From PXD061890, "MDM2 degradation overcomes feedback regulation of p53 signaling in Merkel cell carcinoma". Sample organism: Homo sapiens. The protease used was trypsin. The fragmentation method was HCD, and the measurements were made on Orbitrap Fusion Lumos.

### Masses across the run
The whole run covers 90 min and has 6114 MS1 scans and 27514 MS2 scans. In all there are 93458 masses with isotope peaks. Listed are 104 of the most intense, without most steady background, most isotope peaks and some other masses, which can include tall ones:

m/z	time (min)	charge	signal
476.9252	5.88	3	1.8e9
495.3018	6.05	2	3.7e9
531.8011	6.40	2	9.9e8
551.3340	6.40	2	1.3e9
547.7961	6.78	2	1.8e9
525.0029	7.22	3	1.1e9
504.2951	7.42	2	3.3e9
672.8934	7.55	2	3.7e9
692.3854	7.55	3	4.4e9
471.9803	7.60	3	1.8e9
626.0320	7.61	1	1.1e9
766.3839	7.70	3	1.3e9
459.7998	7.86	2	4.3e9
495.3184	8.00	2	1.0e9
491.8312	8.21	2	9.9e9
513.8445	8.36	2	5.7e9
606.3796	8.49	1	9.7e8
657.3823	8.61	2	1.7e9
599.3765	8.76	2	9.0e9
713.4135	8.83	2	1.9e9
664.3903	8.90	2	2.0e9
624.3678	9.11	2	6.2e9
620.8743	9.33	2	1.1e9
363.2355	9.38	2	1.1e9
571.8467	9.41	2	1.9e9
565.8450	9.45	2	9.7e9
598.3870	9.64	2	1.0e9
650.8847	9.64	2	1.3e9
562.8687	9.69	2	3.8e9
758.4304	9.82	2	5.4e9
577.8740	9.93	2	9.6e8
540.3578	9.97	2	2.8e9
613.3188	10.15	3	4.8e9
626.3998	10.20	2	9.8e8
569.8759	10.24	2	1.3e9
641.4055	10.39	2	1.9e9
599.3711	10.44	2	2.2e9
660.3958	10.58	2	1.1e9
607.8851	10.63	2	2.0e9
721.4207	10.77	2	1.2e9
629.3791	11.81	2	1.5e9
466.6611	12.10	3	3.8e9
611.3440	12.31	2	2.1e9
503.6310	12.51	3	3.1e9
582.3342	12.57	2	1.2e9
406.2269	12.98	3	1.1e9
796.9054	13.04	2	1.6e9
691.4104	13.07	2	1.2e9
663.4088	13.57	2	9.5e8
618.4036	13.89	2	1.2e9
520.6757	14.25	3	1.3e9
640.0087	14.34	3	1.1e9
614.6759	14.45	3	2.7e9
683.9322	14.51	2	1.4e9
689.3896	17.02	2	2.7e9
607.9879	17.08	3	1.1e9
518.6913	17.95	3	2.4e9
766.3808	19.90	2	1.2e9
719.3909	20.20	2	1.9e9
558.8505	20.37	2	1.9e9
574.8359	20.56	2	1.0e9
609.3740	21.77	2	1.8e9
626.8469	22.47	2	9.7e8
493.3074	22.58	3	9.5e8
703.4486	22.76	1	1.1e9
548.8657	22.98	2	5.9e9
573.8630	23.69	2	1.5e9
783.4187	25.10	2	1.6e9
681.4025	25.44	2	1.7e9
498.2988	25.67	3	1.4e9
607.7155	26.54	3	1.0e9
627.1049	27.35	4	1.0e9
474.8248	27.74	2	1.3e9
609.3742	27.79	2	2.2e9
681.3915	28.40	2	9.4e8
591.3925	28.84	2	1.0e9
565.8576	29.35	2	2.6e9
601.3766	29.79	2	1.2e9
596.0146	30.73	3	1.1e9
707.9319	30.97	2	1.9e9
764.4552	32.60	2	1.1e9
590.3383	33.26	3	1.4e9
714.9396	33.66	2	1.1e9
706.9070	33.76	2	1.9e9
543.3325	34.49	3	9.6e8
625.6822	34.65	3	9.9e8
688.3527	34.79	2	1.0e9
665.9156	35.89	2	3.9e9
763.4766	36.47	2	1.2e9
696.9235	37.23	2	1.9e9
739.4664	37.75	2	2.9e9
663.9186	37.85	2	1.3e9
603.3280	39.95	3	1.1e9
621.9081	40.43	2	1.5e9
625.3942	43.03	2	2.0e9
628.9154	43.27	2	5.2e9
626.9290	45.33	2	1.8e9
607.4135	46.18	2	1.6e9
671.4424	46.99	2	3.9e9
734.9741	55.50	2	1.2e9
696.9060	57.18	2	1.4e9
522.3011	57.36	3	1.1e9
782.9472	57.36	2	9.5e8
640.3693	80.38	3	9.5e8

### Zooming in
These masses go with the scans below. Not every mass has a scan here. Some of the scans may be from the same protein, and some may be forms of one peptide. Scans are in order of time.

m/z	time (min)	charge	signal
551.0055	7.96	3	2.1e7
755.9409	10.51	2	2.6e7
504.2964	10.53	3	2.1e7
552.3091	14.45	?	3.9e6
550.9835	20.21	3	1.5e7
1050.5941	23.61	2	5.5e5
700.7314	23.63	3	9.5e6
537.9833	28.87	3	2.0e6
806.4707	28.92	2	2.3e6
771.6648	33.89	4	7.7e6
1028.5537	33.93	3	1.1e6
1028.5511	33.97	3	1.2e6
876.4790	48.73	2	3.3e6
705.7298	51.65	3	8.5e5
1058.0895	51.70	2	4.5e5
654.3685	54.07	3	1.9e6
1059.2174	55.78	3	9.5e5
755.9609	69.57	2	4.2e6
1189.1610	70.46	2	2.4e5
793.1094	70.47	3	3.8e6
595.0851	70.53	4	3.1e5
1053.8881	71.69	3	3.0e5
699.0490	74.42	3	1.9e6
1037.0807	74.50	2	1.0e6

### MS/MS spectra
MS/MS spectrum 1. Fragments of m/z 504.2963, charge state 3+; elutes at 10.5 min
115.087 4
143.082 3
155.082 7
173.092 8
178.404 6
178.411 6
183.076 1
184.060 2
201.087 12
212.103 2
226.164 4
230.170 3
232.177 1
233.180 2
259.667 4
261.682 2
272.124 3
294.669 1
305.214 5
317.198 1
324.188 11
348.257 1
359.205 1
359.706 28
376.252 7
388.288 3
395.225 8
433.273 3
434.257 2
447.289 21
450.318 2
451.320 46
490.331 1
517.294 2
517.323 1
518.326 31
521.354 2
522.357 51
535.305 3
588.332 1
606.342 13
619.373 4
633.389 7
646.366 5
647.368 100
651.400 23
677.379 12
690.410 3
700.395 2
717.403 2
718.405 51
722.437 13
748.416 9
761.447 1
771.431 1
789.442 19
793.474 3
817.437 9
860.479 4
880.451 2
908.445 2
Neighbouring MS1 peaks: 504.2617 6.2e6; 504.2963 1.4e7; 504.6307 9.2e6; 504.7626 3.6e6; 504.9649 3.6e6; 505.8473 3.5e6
Sequence: [+304.2071]-AAAEAAAEAK[+304.2071]
Match probability: 99%
From: Melanoma-associated antigen D2 (MAGED2, Q9UNF1)
Annotated peaks: {"int(AA-CO)": 115.087, "int(AA)": 143.082, "int(AE-CO)": 173.092, "int(AE-H2O)": 183.076, "int(AE)": 201.087, "y1++": 226.164, "y2++": 261.682, "int(AAE)": 272.124, "cleaved tag": 305.214, "y3-H2O++": 317.198, "a1": 348.257, "b1": 376.252, "b2": 447.289, "y1": 451.320, "a3": 490.331, "b3": 518.326, "y2": 522.357, "a4": 619.373, "y3-H2O": 633.389, "b4": 647.368, "y3": 651.400, "a5": 690.410, "b5-H2O": 700.395, "b5": 718.405, "y4": 722.437, "a6": 761.447, "b6-H2O": 771.431, "b6": 789.442, "y5": 793.474, "b7": 860.479}

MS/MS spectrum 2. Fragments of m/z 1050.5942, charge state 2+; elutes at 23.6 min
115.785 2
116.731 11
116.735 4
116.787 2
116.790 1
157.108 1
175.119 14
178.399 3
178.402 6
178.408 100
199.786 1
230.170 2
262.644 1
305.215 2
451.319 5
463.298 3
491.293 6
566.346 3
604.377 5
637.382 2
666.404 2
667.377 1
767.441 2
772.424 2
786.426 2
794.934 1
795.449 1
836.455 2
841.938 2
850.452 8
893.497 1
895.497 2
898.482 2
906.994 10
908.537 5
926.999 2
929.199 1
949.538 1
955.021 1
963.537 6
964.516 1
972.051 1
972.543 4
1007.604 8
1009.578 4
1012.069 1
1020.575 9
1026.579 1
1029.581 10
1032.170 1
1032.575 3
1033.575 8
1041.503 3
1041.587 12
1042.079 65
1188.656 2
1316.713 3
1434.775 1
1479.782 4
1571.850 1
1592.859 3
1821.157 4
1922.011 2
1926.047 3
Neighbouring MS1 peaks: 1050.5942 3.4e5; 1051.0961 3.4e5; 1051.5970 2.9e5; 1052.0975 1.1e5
Sequence: [+304.2071]-WLYQRPQASHQLLR
Match probability: 99%
From: Uroporphyrinogen decarboxylase (UROD, P06132)
Annotated peaks: {"y1-H2O": 157.108, "y1": 175.119, "cleaved tag": 305.215, "a1": 463.298, "b1": 491.293, "b2": 604.377, "y5": 666.404, "y11++": 667.377, "b3": 767.441, "b10++": 786.426, "b11-NH3++": 841.938, "b11++": 850.452, "b4": 895.497, "b12-NH3++": 898.482, "b12++": 906.994, "b13-NH3++": 955.021, "b13++": 963.537, "prec-H2O++": 1041.587, "prec-NH3++": 1042.079, "y10-NH3": 1188.656, "y11-NH3": 1316.713, "b9": 1434.775, "y12-NH3": 1479.782, "b10": 1571.850, "y13-NH3": 1592.859}

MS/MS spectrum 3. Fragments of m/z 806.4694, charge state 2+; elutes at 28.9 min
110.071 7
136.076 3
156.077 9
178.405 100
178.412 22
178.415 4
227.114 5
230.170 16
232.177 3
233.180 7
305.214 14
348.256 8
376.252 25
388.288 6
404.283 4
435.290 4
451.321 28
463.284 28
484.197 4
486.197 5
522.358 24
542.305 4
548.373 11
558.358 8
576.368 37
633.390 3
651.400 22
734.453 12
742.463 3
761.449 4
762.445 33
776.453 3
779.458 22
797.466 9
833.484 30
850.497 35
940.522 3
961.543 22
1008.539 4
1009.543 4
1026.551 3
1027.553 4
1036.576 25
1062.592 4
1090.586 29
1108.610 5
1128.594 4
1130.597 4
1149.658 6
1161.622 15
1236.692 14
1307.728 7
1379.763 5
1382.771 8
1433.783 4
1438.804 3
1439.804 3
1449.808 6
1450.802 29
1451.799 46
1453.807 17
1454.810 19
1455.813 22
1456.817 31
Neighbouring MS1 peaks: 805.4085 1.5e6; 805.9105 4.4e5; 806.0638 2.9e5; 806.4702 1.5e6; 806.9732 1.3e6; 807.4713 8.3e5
Sequence: [+304.2071]-ASLWAQEAK[+304.2071]
Match probability: 99%
From: Centrosome-associated protein CEP250 (CEP250, Q9BV73)
Annotated peaks: {"cleaved tag": 305.214, "a1": 348.256, "b1": 376.252, "a2": 435.290, "y1": 451.321, "b2": 463.284, "y2": 522.358, "a3": 548.373, "b3-H2O": 558.358, "b3": 576.368, "y3-H2O": 633.390, "y3": 651.400, "a4": 734.453, "y4-H2O": 761.449, "b4": 762.445, "y4": 779.458, "prec-H2O++": 797.466, "b5": 833.484, "y5": 850.497, "b6": 961.543, "y6": 1036.576, "a7": 1062.592, "b7": 1090.586, "y7": 1149.658, "b8": 1161.622, "y8": 1236.692}

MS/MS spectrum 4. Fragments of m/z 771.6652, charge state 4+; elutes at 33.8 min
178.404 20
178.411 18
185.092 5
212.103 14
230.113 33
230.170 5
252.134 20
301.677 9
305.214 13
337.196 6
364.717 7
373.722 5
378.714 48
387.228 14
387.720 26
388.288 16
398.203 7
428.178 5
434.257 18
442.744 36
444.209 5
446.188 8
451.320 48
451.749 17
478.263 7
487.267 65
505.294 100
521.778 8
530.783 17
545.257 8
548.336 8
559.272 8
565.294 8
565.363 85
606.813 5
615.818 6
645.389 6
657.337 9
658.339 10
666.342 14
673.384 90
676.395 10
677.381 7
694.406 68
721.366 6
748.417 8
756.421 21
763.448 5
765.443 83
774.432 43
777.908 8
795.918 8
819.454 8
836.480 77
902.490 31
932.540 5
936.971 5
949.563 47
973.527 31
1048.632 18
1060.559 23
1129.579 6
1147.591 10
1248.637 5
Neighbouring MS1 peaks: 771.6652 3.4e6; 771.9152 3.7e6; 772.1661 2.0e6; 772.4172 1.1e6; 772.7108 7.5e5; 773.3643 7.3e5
Sequence: [+304.2071]-EAPATQASSTTQLTDTQVLAAENK[+304.2071]
Match probability: 99%
From: Melanoma-associated antigen D2 (MAGED2, Q9UNF1)
Annotated peaks: {"int(TQ-H2O)": 212.103, "int(TQ)": 230.113, "cleaved tag": 305.214, "int(PATQ)": 398.203, "b1": 434.257, "int(DTQV)": 444.209, "int(TDTQ)": 446.188, "y1": 451.320, "b2": 505.294, "y2-NH3": 548.336, "y2": 565.363, "a4": 645.389, "b4": 673.384, "y3-H2O": 676.395, "y3-NH3": 677.381, "y3": 694.406, "y4-NH3": 748.417, "b5-H2O": 756.421, "y4": 765.443, "b5": 774.432, "y5-NH3": 819.454, "y5": 836.480, "b6": 902.490, "y6-NH3": 932.540, "y6": 949.563, "b7": 973.527, "y7": 1048.632, "b8": 1060.559, "b9-H2O": 1129.579, "b9": 1147.591, "b10": 1248.637}

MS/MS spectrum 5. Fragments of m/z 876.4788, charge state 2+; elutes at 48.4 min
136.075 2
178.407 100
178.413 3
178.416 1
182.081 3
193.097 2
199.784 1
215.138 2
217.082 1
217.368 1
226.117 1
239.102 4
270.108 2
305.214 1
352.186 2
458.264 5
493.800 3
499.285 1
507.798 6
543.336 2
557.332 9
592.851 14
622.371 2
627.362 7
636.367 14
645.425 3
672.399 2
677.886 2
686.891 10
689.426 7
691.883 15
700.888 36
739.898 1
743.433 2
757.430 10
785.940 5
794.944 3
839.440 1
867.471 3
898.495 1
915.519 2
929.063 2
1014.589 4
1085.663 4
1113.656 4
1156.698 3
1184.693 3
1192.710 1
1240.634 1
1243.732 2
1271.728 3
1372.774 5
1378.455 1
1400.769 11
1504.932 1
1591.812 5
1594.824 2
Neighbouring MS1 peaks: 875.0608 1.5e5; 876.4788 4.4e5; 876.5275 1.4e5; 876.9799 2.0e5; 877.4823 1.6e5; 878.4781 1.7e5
Sequence: [+304.2071]-LRDPEVVASELGY
Match probability: 99%
From: Uroporphyrinogen decarboxylase (UROD, P06132)
Annotated peaks: {"imm. Y": 136.075, "y1": 182.081, "int(SE)": 217.082, "y2": 239.102, "cleaved tag": 305.214, "y3": 352.186, "b6-NH3++": 499.285, "b6++": 507.798, "b7++": 557.332, "b8++": 592.851, "b9-H2O++": 627.362, "b9++": 636.367, "b3-NH3": 672.399, "b3": 689.426, "b10-H2O++": 691.883, "b10++": 700.888, "b11++": 757.430, "b12++": 785.940, "prec-H2O++": 867.471, "b5-NH3": 898.495, "b5": 915.519, "b6": 1014.589, "a7": 1085.663, "b7": 1113.656, "a8": 1156.698, "b8": 1184.693, "a9": 1243.732, "b9": 1271.728, "a10": 1372.774, "b10": 1400.769}

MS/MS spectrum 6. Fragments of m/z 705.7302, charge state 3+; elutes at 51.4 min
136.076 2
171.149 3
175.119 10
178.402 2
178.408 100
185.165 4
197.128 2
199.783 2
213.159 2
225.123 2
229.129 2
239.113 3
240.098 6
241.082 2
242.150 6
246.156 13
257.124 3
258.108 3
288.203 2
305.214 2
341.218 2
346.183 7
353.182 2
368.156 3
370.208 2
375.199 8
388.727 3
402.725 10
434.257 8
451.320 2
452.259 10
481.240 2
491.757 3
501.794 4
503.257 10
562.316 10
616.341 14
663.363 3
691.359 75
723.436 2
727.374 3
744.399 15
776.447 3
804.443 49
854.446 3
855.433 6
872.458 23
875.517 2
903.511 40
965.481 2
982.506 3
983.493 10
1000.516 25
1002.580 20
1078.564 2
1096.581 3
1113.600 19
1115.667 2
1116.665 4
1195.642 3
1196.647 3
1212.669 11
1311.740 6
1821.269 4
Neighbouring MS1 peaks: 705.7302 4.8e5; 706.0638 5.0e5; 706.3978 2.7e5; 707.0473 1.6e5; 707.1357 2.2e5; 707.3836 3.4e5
Sequence: [+304.2071]-EQEIVVLQQQLQEAR
Match probability: 99%
From: Centrosome-associated protein CEP250 (CEP250, Q9BV73)
Annotated peaks: {"y1": 175.119, "int(IV-CO)": 185.165, "int(IV)": 213.159, "y2-NH3": 229.129, "int(QE-H2O)": 240.098, "int(LQ)": 242.150, "y2": 246.156, "int(QQ)": 257.124, "int(QE)": 258.108, "cleaved tag": 305.214, "int(VLQ)": 341.218, "int(LQQ)": 370.208, "y3": 375.199, "b1": 434.257, "y8-H2O++": 491.757, "y4": 503.257, "b2": 562.316, "y5": 616.341, "a3": 663.363, "b3": 691.359, "y6-NH3": 727.374, "y6": 744.399, "a4": 776.447, "b4": 804.443, "y7-H2O": 854.446, "y7-NH3": 855.433, "y7": 872.458, "a5": 875.517, "b5": 903.511, "y8-H2O": 982.506, "y8-NH3": 983.493, "y8": 1000.516, "b6": 1002.580, "y9-NH3": 1096.581, "y9": 1113.600, "b7": 1115.667, "y10-NH3": 1195.642, "y10-NH3 iso1": 1196.647, "y10": 1212.669, "y11": 1311.740}

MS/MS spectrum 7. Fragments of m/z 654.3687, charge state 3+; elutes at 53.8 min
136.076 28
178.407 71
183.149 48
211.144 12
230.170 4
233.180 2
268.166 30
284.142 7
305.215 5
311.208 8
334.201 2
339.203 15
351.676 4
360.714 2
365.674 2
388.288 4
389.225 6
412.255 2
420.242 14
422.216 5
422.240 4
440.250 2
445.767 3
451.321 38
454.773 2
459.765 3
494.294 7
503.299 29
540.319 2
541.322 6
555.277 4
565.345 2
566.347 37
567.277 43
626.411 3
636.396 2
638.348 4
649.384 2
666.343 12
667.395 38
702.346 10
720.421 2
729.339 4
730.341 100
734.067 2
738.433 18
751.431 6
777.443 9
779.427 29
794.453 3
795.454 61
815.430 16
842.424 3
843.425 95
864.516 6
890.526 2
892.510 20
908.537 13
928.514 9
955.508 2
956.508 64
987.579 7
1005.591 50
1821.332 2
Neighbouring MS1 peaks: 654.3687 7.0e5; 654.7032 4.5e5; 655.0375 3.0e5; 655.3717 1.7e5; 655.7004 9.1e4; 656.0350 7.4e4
Sequence: [+304.2071]-DM[+15.9949]YLIPLGATDK[+304.2071]
Match probability: 99%
From: PHD finger protein 3 (PHF3, Q92576)
Annotated peaks: {"imm. Y": 136.076, "int(IP-CO)": 183.149, "int(IP)": 211.144, "int(PLG)": 268.166, "cleaved tag": 305.215, "y3++": 334.201, "int(PLGA)": 339.203, "y4-H2O++": 360.714, "y5-H2O++": 389.225, "b1": 420.242, "int(PLGAT)": 440.250, "y6-H2O++": 445.767, "y1": 451.321, "y6++": 454.773, "y7-H2O++": 494.294, "y7++": 503.299, "int(PLGATD)": 555.277, "y2": 566.347, "b2": 567.277, "y3-H2O": 649.384, "b3-CH4SO": 666.343, "y3": 667.395, "a3": 702.346, "y4-H2O": 720.421, "b3": 730.341, "y4": 738.433, "y5-H2O": 777.443, "b4-CH4SO": 779.427, "y5": 795.454, "a4": 815.430, "b4": 843.425, "y6-H2O": 890.526, "b5-CH4SO": 892.510, "y6": 908.537, "a5": 928.514, "b5": 956.508, "y7-H2O": 987.579, "y7": 1005.591}

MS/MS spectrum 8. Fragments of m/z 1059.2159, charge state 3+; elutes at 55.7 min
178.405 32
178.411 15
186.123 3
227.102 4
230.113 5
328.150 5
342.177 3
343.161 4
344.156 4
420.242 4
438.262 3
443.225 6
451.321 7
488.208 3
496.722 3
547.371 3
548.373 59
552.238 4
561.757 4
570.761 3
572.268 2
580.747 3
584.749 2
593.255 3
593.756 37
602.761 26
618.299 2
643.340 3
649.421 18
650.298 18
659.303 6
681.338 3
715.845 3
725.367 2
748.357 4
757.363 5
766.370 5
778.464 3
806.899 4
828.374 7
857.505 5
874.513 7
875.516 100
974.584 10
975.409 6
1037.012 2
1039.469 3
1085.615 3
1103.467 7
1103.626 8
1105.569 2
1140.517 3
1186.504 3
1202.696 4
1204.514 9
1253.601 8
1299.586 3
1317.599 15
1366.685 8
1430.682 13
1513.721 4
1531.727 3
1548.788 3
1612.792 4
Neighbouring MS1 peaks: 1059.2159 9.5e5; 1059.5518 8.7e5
Sequence: [+304.2071]-DSSSM[+15.9949]M[+15.9949]QTLLTVTQNVEVPETPK[+304.2071]
Match probability: 99%
From: Melanoma-associated antigen D2 (MAGED2, Q9UNF1)
Annotated peaks: {"int(PE)": 227.102, "int(QT)": 230.113, "int(PET)": 328.150, "int(QNV)": 342.177, "int(NVE)": 343.161, "int(TQN)": 344.156, "b1": 420.242, "y5++": 438.262, "int(VTQN)": 443.225, "y1": 451.321, "y2": 548.373, "y3": 649.421, "b4": 681.338, "y4": 778.464, "b5": 828.374, "y5-H2O": 857.505, "y5": 875.516, "y6": 974.584, "b6": 975.409, "b7-CH4SO": 1039.469, "y7-H2O": 1085.615, "b7": 1103.467, "y7": 1103.626, "b8-CH4SO": 1140.517, "b8-H2O": 1186.504, "y8": 1202.696, "b8": 1204.514, "b9-CH4SO": 1253.601, "b9-H2O": 1299.586, "b9": 1317.599, "b10-CH4SO": 1366.685, "b10": 1430.682, "b11-H2O": 1513.721, "b11": 1531.727, "b12-H2O": 1612.792}

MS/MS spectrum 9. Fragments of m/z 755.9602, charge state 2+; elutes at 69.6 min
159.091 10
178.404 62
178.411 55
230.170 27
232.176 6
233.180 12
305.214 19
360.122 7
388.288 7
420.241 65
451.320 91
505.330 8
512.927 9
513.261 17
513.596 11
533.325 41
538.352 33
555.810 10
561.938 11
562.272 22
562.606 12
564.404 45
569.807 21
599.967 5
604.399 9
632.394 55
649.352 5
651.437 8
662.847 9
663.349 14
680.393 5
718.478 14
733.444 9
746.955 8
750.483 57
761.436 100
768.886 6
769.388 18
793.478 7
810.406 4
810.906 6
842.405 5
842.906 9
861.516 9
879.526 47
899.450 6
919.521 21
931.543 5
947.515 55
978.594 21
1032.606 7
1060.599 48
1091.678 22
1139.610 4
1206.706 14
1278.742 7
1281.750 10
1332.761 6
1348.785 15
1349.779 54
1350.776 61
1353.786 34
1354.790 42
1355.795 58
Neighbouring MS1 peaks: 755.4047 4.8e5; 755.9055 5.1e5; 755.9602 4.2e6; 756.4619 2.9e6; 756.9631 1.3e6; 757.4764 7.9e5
Sequence: [+304.2071]-DLVEWLK[+304.2071]
Match probability: 70%
Runners-up: [+304.2071]-DIVEWLK[+304.2071], 30%
Mass alone cannot separate the I and L versions.
From: Chromodomain-helicase-DNA-binding protein 7 (CHD7, Q9P2D1) (or a close relative)
Annotated peaks under the best match: {"imm. W": 159.091, "cleaved tag": 305.214, "b1": 420.241, "y1": 451.320, "a2": 505.330, "b2": 533.325, "y2": 564.404, "a3": 604.399, "b3": 632.394, "a4": 733.444, "prec-H2O++": 746.955, "y3": 750.483, "b4": 761.436, "y4-H2O": 861.516, "y4": 879.526, "a5": 919.521, "b5": 947.515, "y5": 978.594, "a6": 1032.606, "b6": 1060.599, "y6": 1091.678}

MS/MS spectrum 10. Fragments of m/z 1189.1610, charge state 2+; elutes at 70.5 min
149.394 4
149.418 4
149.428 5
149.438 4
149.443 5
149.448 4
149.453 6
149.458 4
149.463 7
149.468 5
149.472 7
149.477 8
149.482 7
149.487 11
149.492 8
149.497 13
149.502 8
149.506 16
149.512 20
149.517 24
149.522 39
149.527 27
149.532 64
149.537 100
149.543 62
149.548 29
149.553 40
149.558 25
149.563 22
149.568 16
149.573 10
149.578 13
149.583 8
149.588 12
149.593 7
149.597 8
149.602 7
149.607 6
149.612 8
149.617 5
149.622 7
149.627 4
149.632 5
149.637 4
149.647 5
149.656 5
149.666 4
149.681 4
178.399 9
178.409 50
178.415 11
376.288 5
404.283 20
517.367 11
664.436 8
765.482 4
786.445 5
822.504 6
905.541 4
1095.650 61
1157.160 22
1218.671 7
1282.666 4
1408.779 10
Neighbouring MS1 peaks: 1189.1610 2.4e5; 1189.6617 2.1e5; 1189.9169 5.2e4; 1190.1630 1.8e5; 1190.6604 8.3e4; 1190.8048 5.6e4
Sequence: [+304.2071]-VIFTGM[+15.9949]PTDPLVGEQVVVR
Match probability: 90%
From: Myotubularin-related protein 5 (SBF1, O95248)
Annotated peaks: {"a1": 376.288, "b1": 404.283, "b2": 517.367, "b3": 664.436, "b4": 765.482, "y7": 786.445, "b5": 822.504, "b6-CH4SO": 905.541, "y10": 1095.650, "prec-CH4SO++": 1157.160, "b9-CH4SO": 1218.671, "b9": 1282.666, "y13": 1408.779}

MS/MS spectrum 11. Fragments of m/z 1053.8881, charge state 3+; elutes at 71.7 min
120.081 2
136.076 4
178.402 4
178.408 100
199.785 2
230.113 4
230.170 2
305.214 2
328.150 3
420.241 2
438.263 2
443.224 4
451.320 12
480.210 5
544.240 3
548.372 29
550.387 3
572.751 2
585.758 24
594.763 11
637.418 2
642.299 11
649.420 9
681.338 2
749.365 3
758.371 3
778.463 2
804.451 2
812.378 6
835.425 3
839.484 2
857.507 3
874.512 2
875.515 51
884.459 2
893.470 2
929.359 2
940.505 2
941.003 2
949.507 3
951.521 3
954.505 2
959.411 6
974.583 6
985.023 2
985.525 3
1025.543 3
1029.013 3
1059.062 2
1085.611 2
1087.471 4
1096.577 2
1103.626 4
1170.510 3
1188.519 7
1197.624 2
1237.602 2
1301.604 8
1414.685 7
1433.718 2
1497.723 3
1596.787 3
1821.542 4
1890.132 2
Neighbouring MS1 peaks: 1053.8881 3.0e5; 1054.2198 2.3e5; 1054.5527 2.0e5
Against scan 8, this peptide measures about 15.98 Da lighter. Recurring here: scan 8's y1, y2, y3, y4, y5, y5++, y6 and y7. Moved by the same mass: that scan's b5 to 812.378, b6 to 959.411, b7 to 1087.471, b8 to 1188.519, b9 to 1301.604.
Sequence: [+304.2071]-DSSSMM[+15.9949]QTLLTVTQNVEVPETPK[+304.2071]
Match probability: 98%
From: Melanoma-associated antigen D2 (MAGED2, Q9UNF1)
Annotated peaks: {"int(QT)": 230.113, "cleaved tag": 305.214, "int(PET)": 328.150, "b1": 420.241, "y5++": 438.263, "int(VTQN)": 443.224, "y1": 451.320, "y2": 548.372, "y3": 649.420, "b4": 681.338, "y4": 778.463, "b5": 812.378, "y5-H2O": 857.507, "y5": 875.515, "b6": 959.411, "y6": 974.583, "y7-H2O": 1085.611, "b7": 1087.471, "y7": 1103.626, "b8-H2O": 1170.510, "b8": 1188.519, "b9-CH4SO": 1237.602, "b9": 1301.604, "b10": 1414.685, "b11-H2O": 1497.723, "b12-H2O": 1596.787}

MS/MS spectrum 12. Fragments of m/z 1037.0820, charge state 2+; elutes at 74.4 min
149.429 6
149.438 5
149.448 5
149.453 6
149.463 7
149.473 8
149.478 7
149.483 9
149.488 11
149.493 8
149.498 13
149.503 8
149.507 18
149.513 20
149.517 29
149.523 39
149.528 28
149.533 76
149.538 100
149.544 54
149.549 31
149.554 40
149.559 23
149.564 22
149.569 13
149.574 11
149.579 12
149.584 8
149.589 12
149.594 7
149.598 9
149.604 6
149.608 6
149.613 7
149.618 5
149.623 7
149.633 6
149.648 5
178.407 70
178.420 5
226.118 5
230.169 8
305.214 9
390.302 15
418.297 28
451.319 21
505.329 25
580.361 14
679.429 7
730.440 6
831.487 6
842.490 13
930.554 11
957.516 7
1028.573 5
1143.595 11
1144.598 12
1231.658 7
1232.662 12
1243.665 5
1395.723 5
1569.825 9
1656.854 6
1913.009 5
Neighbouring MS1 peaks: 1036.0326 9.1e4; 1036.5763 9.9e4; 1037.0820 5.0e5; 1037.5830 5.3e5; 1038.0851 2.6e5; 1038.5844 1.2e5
Sequence: [+304.2071]-ISPQTVWDYVEK[+304.2071]
Match probability: 99%
From: PHD finger protein 3 (PHF3, Q92576)
Annotated peaks: {"cleaved tag": 305.214, "a1": 390.302, "b1": 418.297, "y1": 451.319, "b2": 505.329, "y2": 580.361, "y3": 679.429, "b4": 730.440, "b5": 831.487, "y4": 842.490, "b6": 930.554, "y5": 957.516, "y6": 1143.595, "y6 iso1": 1144.598, "b8": 1231.658}

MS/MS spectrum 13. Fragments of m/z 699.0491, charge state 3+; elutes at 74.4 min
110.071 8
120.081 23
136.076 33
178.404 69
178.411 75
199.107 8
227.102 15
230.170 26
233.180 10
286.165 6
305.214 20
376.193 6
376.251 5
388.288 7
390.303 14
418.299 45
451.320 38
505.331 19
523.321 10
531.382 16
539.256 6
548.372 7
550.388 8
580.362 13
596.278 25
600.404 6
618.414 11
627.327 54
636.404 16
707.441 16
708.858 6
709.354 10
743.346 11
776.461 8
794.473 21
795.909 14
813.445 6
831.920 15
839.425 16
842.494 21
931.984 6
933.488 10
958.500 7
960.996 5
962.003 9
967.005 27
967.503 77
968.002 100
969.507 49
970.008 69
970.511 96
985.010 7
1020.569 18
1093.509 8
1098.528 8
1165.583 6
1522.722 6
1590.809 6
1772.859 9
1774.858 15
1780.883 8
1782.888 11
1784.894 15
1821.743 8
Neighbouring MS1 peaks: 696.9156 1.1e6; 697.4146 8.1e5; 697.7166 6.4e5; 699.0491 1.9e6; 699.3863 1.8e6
Compared with scan 12, the neutral mass is about 21.98 Da heavier. Recurring here: that scan's b1, b2, y1, y2 and y4. Moved by the same mass: scan 12's y6 to 1165.583.
Sequence: [+304.2071]-ISPQTVWDYVEK[+304.2071] plus a sodium ion in place of a proton (+21.982 Da), site not determined
Match probability: 90%
From: PHD finger protein 3 (PHF3, Q92576)
Annotated peaks: {"imm. Y": 136.076, "cleaved tag": 305.214, "a1": 390.303, "b1": 418.299, "y1": 451.320, "b2": 505.331, "y2": 580.362, "y10++": 795.909, "y11++": 839.425, "y4": 842.494, "y6": 1165.583, "y10": 1590.809}

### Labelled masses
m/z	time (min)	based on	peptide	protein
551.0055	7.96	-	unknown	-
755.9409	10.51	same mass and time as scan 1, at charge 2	[+304.2071]-AAAEAAAEAK[+304.2071]	MAGED2
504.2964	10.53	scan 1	[+304.2071]-AAAEAAAEAK[+304.2071]	MAGED2
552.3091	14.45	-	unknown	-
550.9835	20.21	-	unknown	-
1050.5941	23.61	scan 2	[+304.2071]-WLYQRPQASHQLLR	UROD
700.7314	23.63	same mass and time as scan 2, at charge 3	[+304.2071]-WLYQRPQASHQLLR	UROD
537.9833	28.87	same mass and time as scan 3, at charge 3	[+304.2071]-ASLWAQEAK[+304.2071]	CEP250
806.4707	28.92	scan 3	[+304.2071]-ASLWAQEAK[+304.2071]	CEP250
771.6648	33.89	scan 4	[+304.2071]-EAPATQASSTTQLTDTQVLAAENK[+304.2071]	MAGED2
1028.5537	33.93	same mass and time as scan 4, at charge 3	[+304.2071]-EAPATQASSTTQLTDTQVLAAENK[+304.2071]	MAGED2
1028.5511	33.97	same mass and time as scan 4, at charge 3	[+304.2071]-EAPATQASSTTQLTDTQVLAAENK[+304.2071]	MAGED2
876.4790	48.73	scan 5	[+304.2071]-LRDPEVVASELGY	UROD
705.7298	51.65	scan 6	[+304.2071]-EQEIVVLQQQLQEAR	CEP250
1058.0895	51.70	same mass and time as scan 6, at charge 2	[+304.2071]-EQEIVVLQQQLQEAR	CEP250
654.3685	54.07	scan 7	[+304.2071]-DM[+15.9949]YLIPLGATDK[+304.2071]	PHF3
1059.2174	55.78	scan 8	[+304.2071]-DSSSM[+15.9949]M[+15.9949]QTLLTVTQNVEVPETPK[+304.2071]	MAGED2
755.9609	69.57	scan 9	[+304.2071]-DLVEWLK[+304.2071] (I or L uncertain)	CHD7 (or a close relative)
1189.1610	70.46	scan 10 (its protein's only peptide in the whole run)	[+304.2071]-VIFTGM[+15.9949]PTDPLVGEQVVVR	SBF1 (rests on one peptide)
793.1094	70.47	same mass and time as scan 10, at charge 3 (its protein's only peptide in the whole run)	[+304.2071]-VIFTGM[+15.9949]PTDPLVGEQVVVR	SBF1 (rests on one peptide)
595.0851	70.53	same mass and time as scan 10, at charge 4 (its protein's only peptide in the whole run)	[+304.2071]-VIFTGM[+15.9949]PTDPLVGEQVVVR	SBF1 (rests on one peptide)
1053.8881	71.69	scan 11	[+304.2071]-DSSSMM[+15.9949]QTLLTVTQNVEVPETPK[+304.2071]	MAGED2
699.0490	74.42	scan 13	[+304.2071]-ISPQTVWDYVEK[+304.2071], carrying a sodium ion in place of a proton (+21.982 Da) at an undetermined site	PHF3
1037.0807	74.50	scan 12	[+304.2071]-ISPQTVWDYVEK[+304.2071]	PHF3

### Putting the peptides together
- Scans 1, 4, 8 and 11: 3 peptides of Melanoma-associated antigen D2 (MAGED2, Q9UNF1). These scans cover residues 22-44, 77-100 and 485-494 of its 606 residues.
- Scans 2 and 5: 2 peptides of Uroporphyrinogen decarboxylase (UROD, P06132). These scans cover residues 121-133 and 180-193 of its 367 residues.
- Scans 3 and 6: 2 peptides of Centrosome-associated protein CEP250 (CEP250, Q9BV73). These scans cover residues 1140-1148 and 1777-1791 of its 2442 residues.
- Scans 7, 12 and 13: 2 peptides of PHD finger protein 3 (PHF3, Q92576). These scans cover residues 1249-1260 and 1310-1321 of its 2039 residues.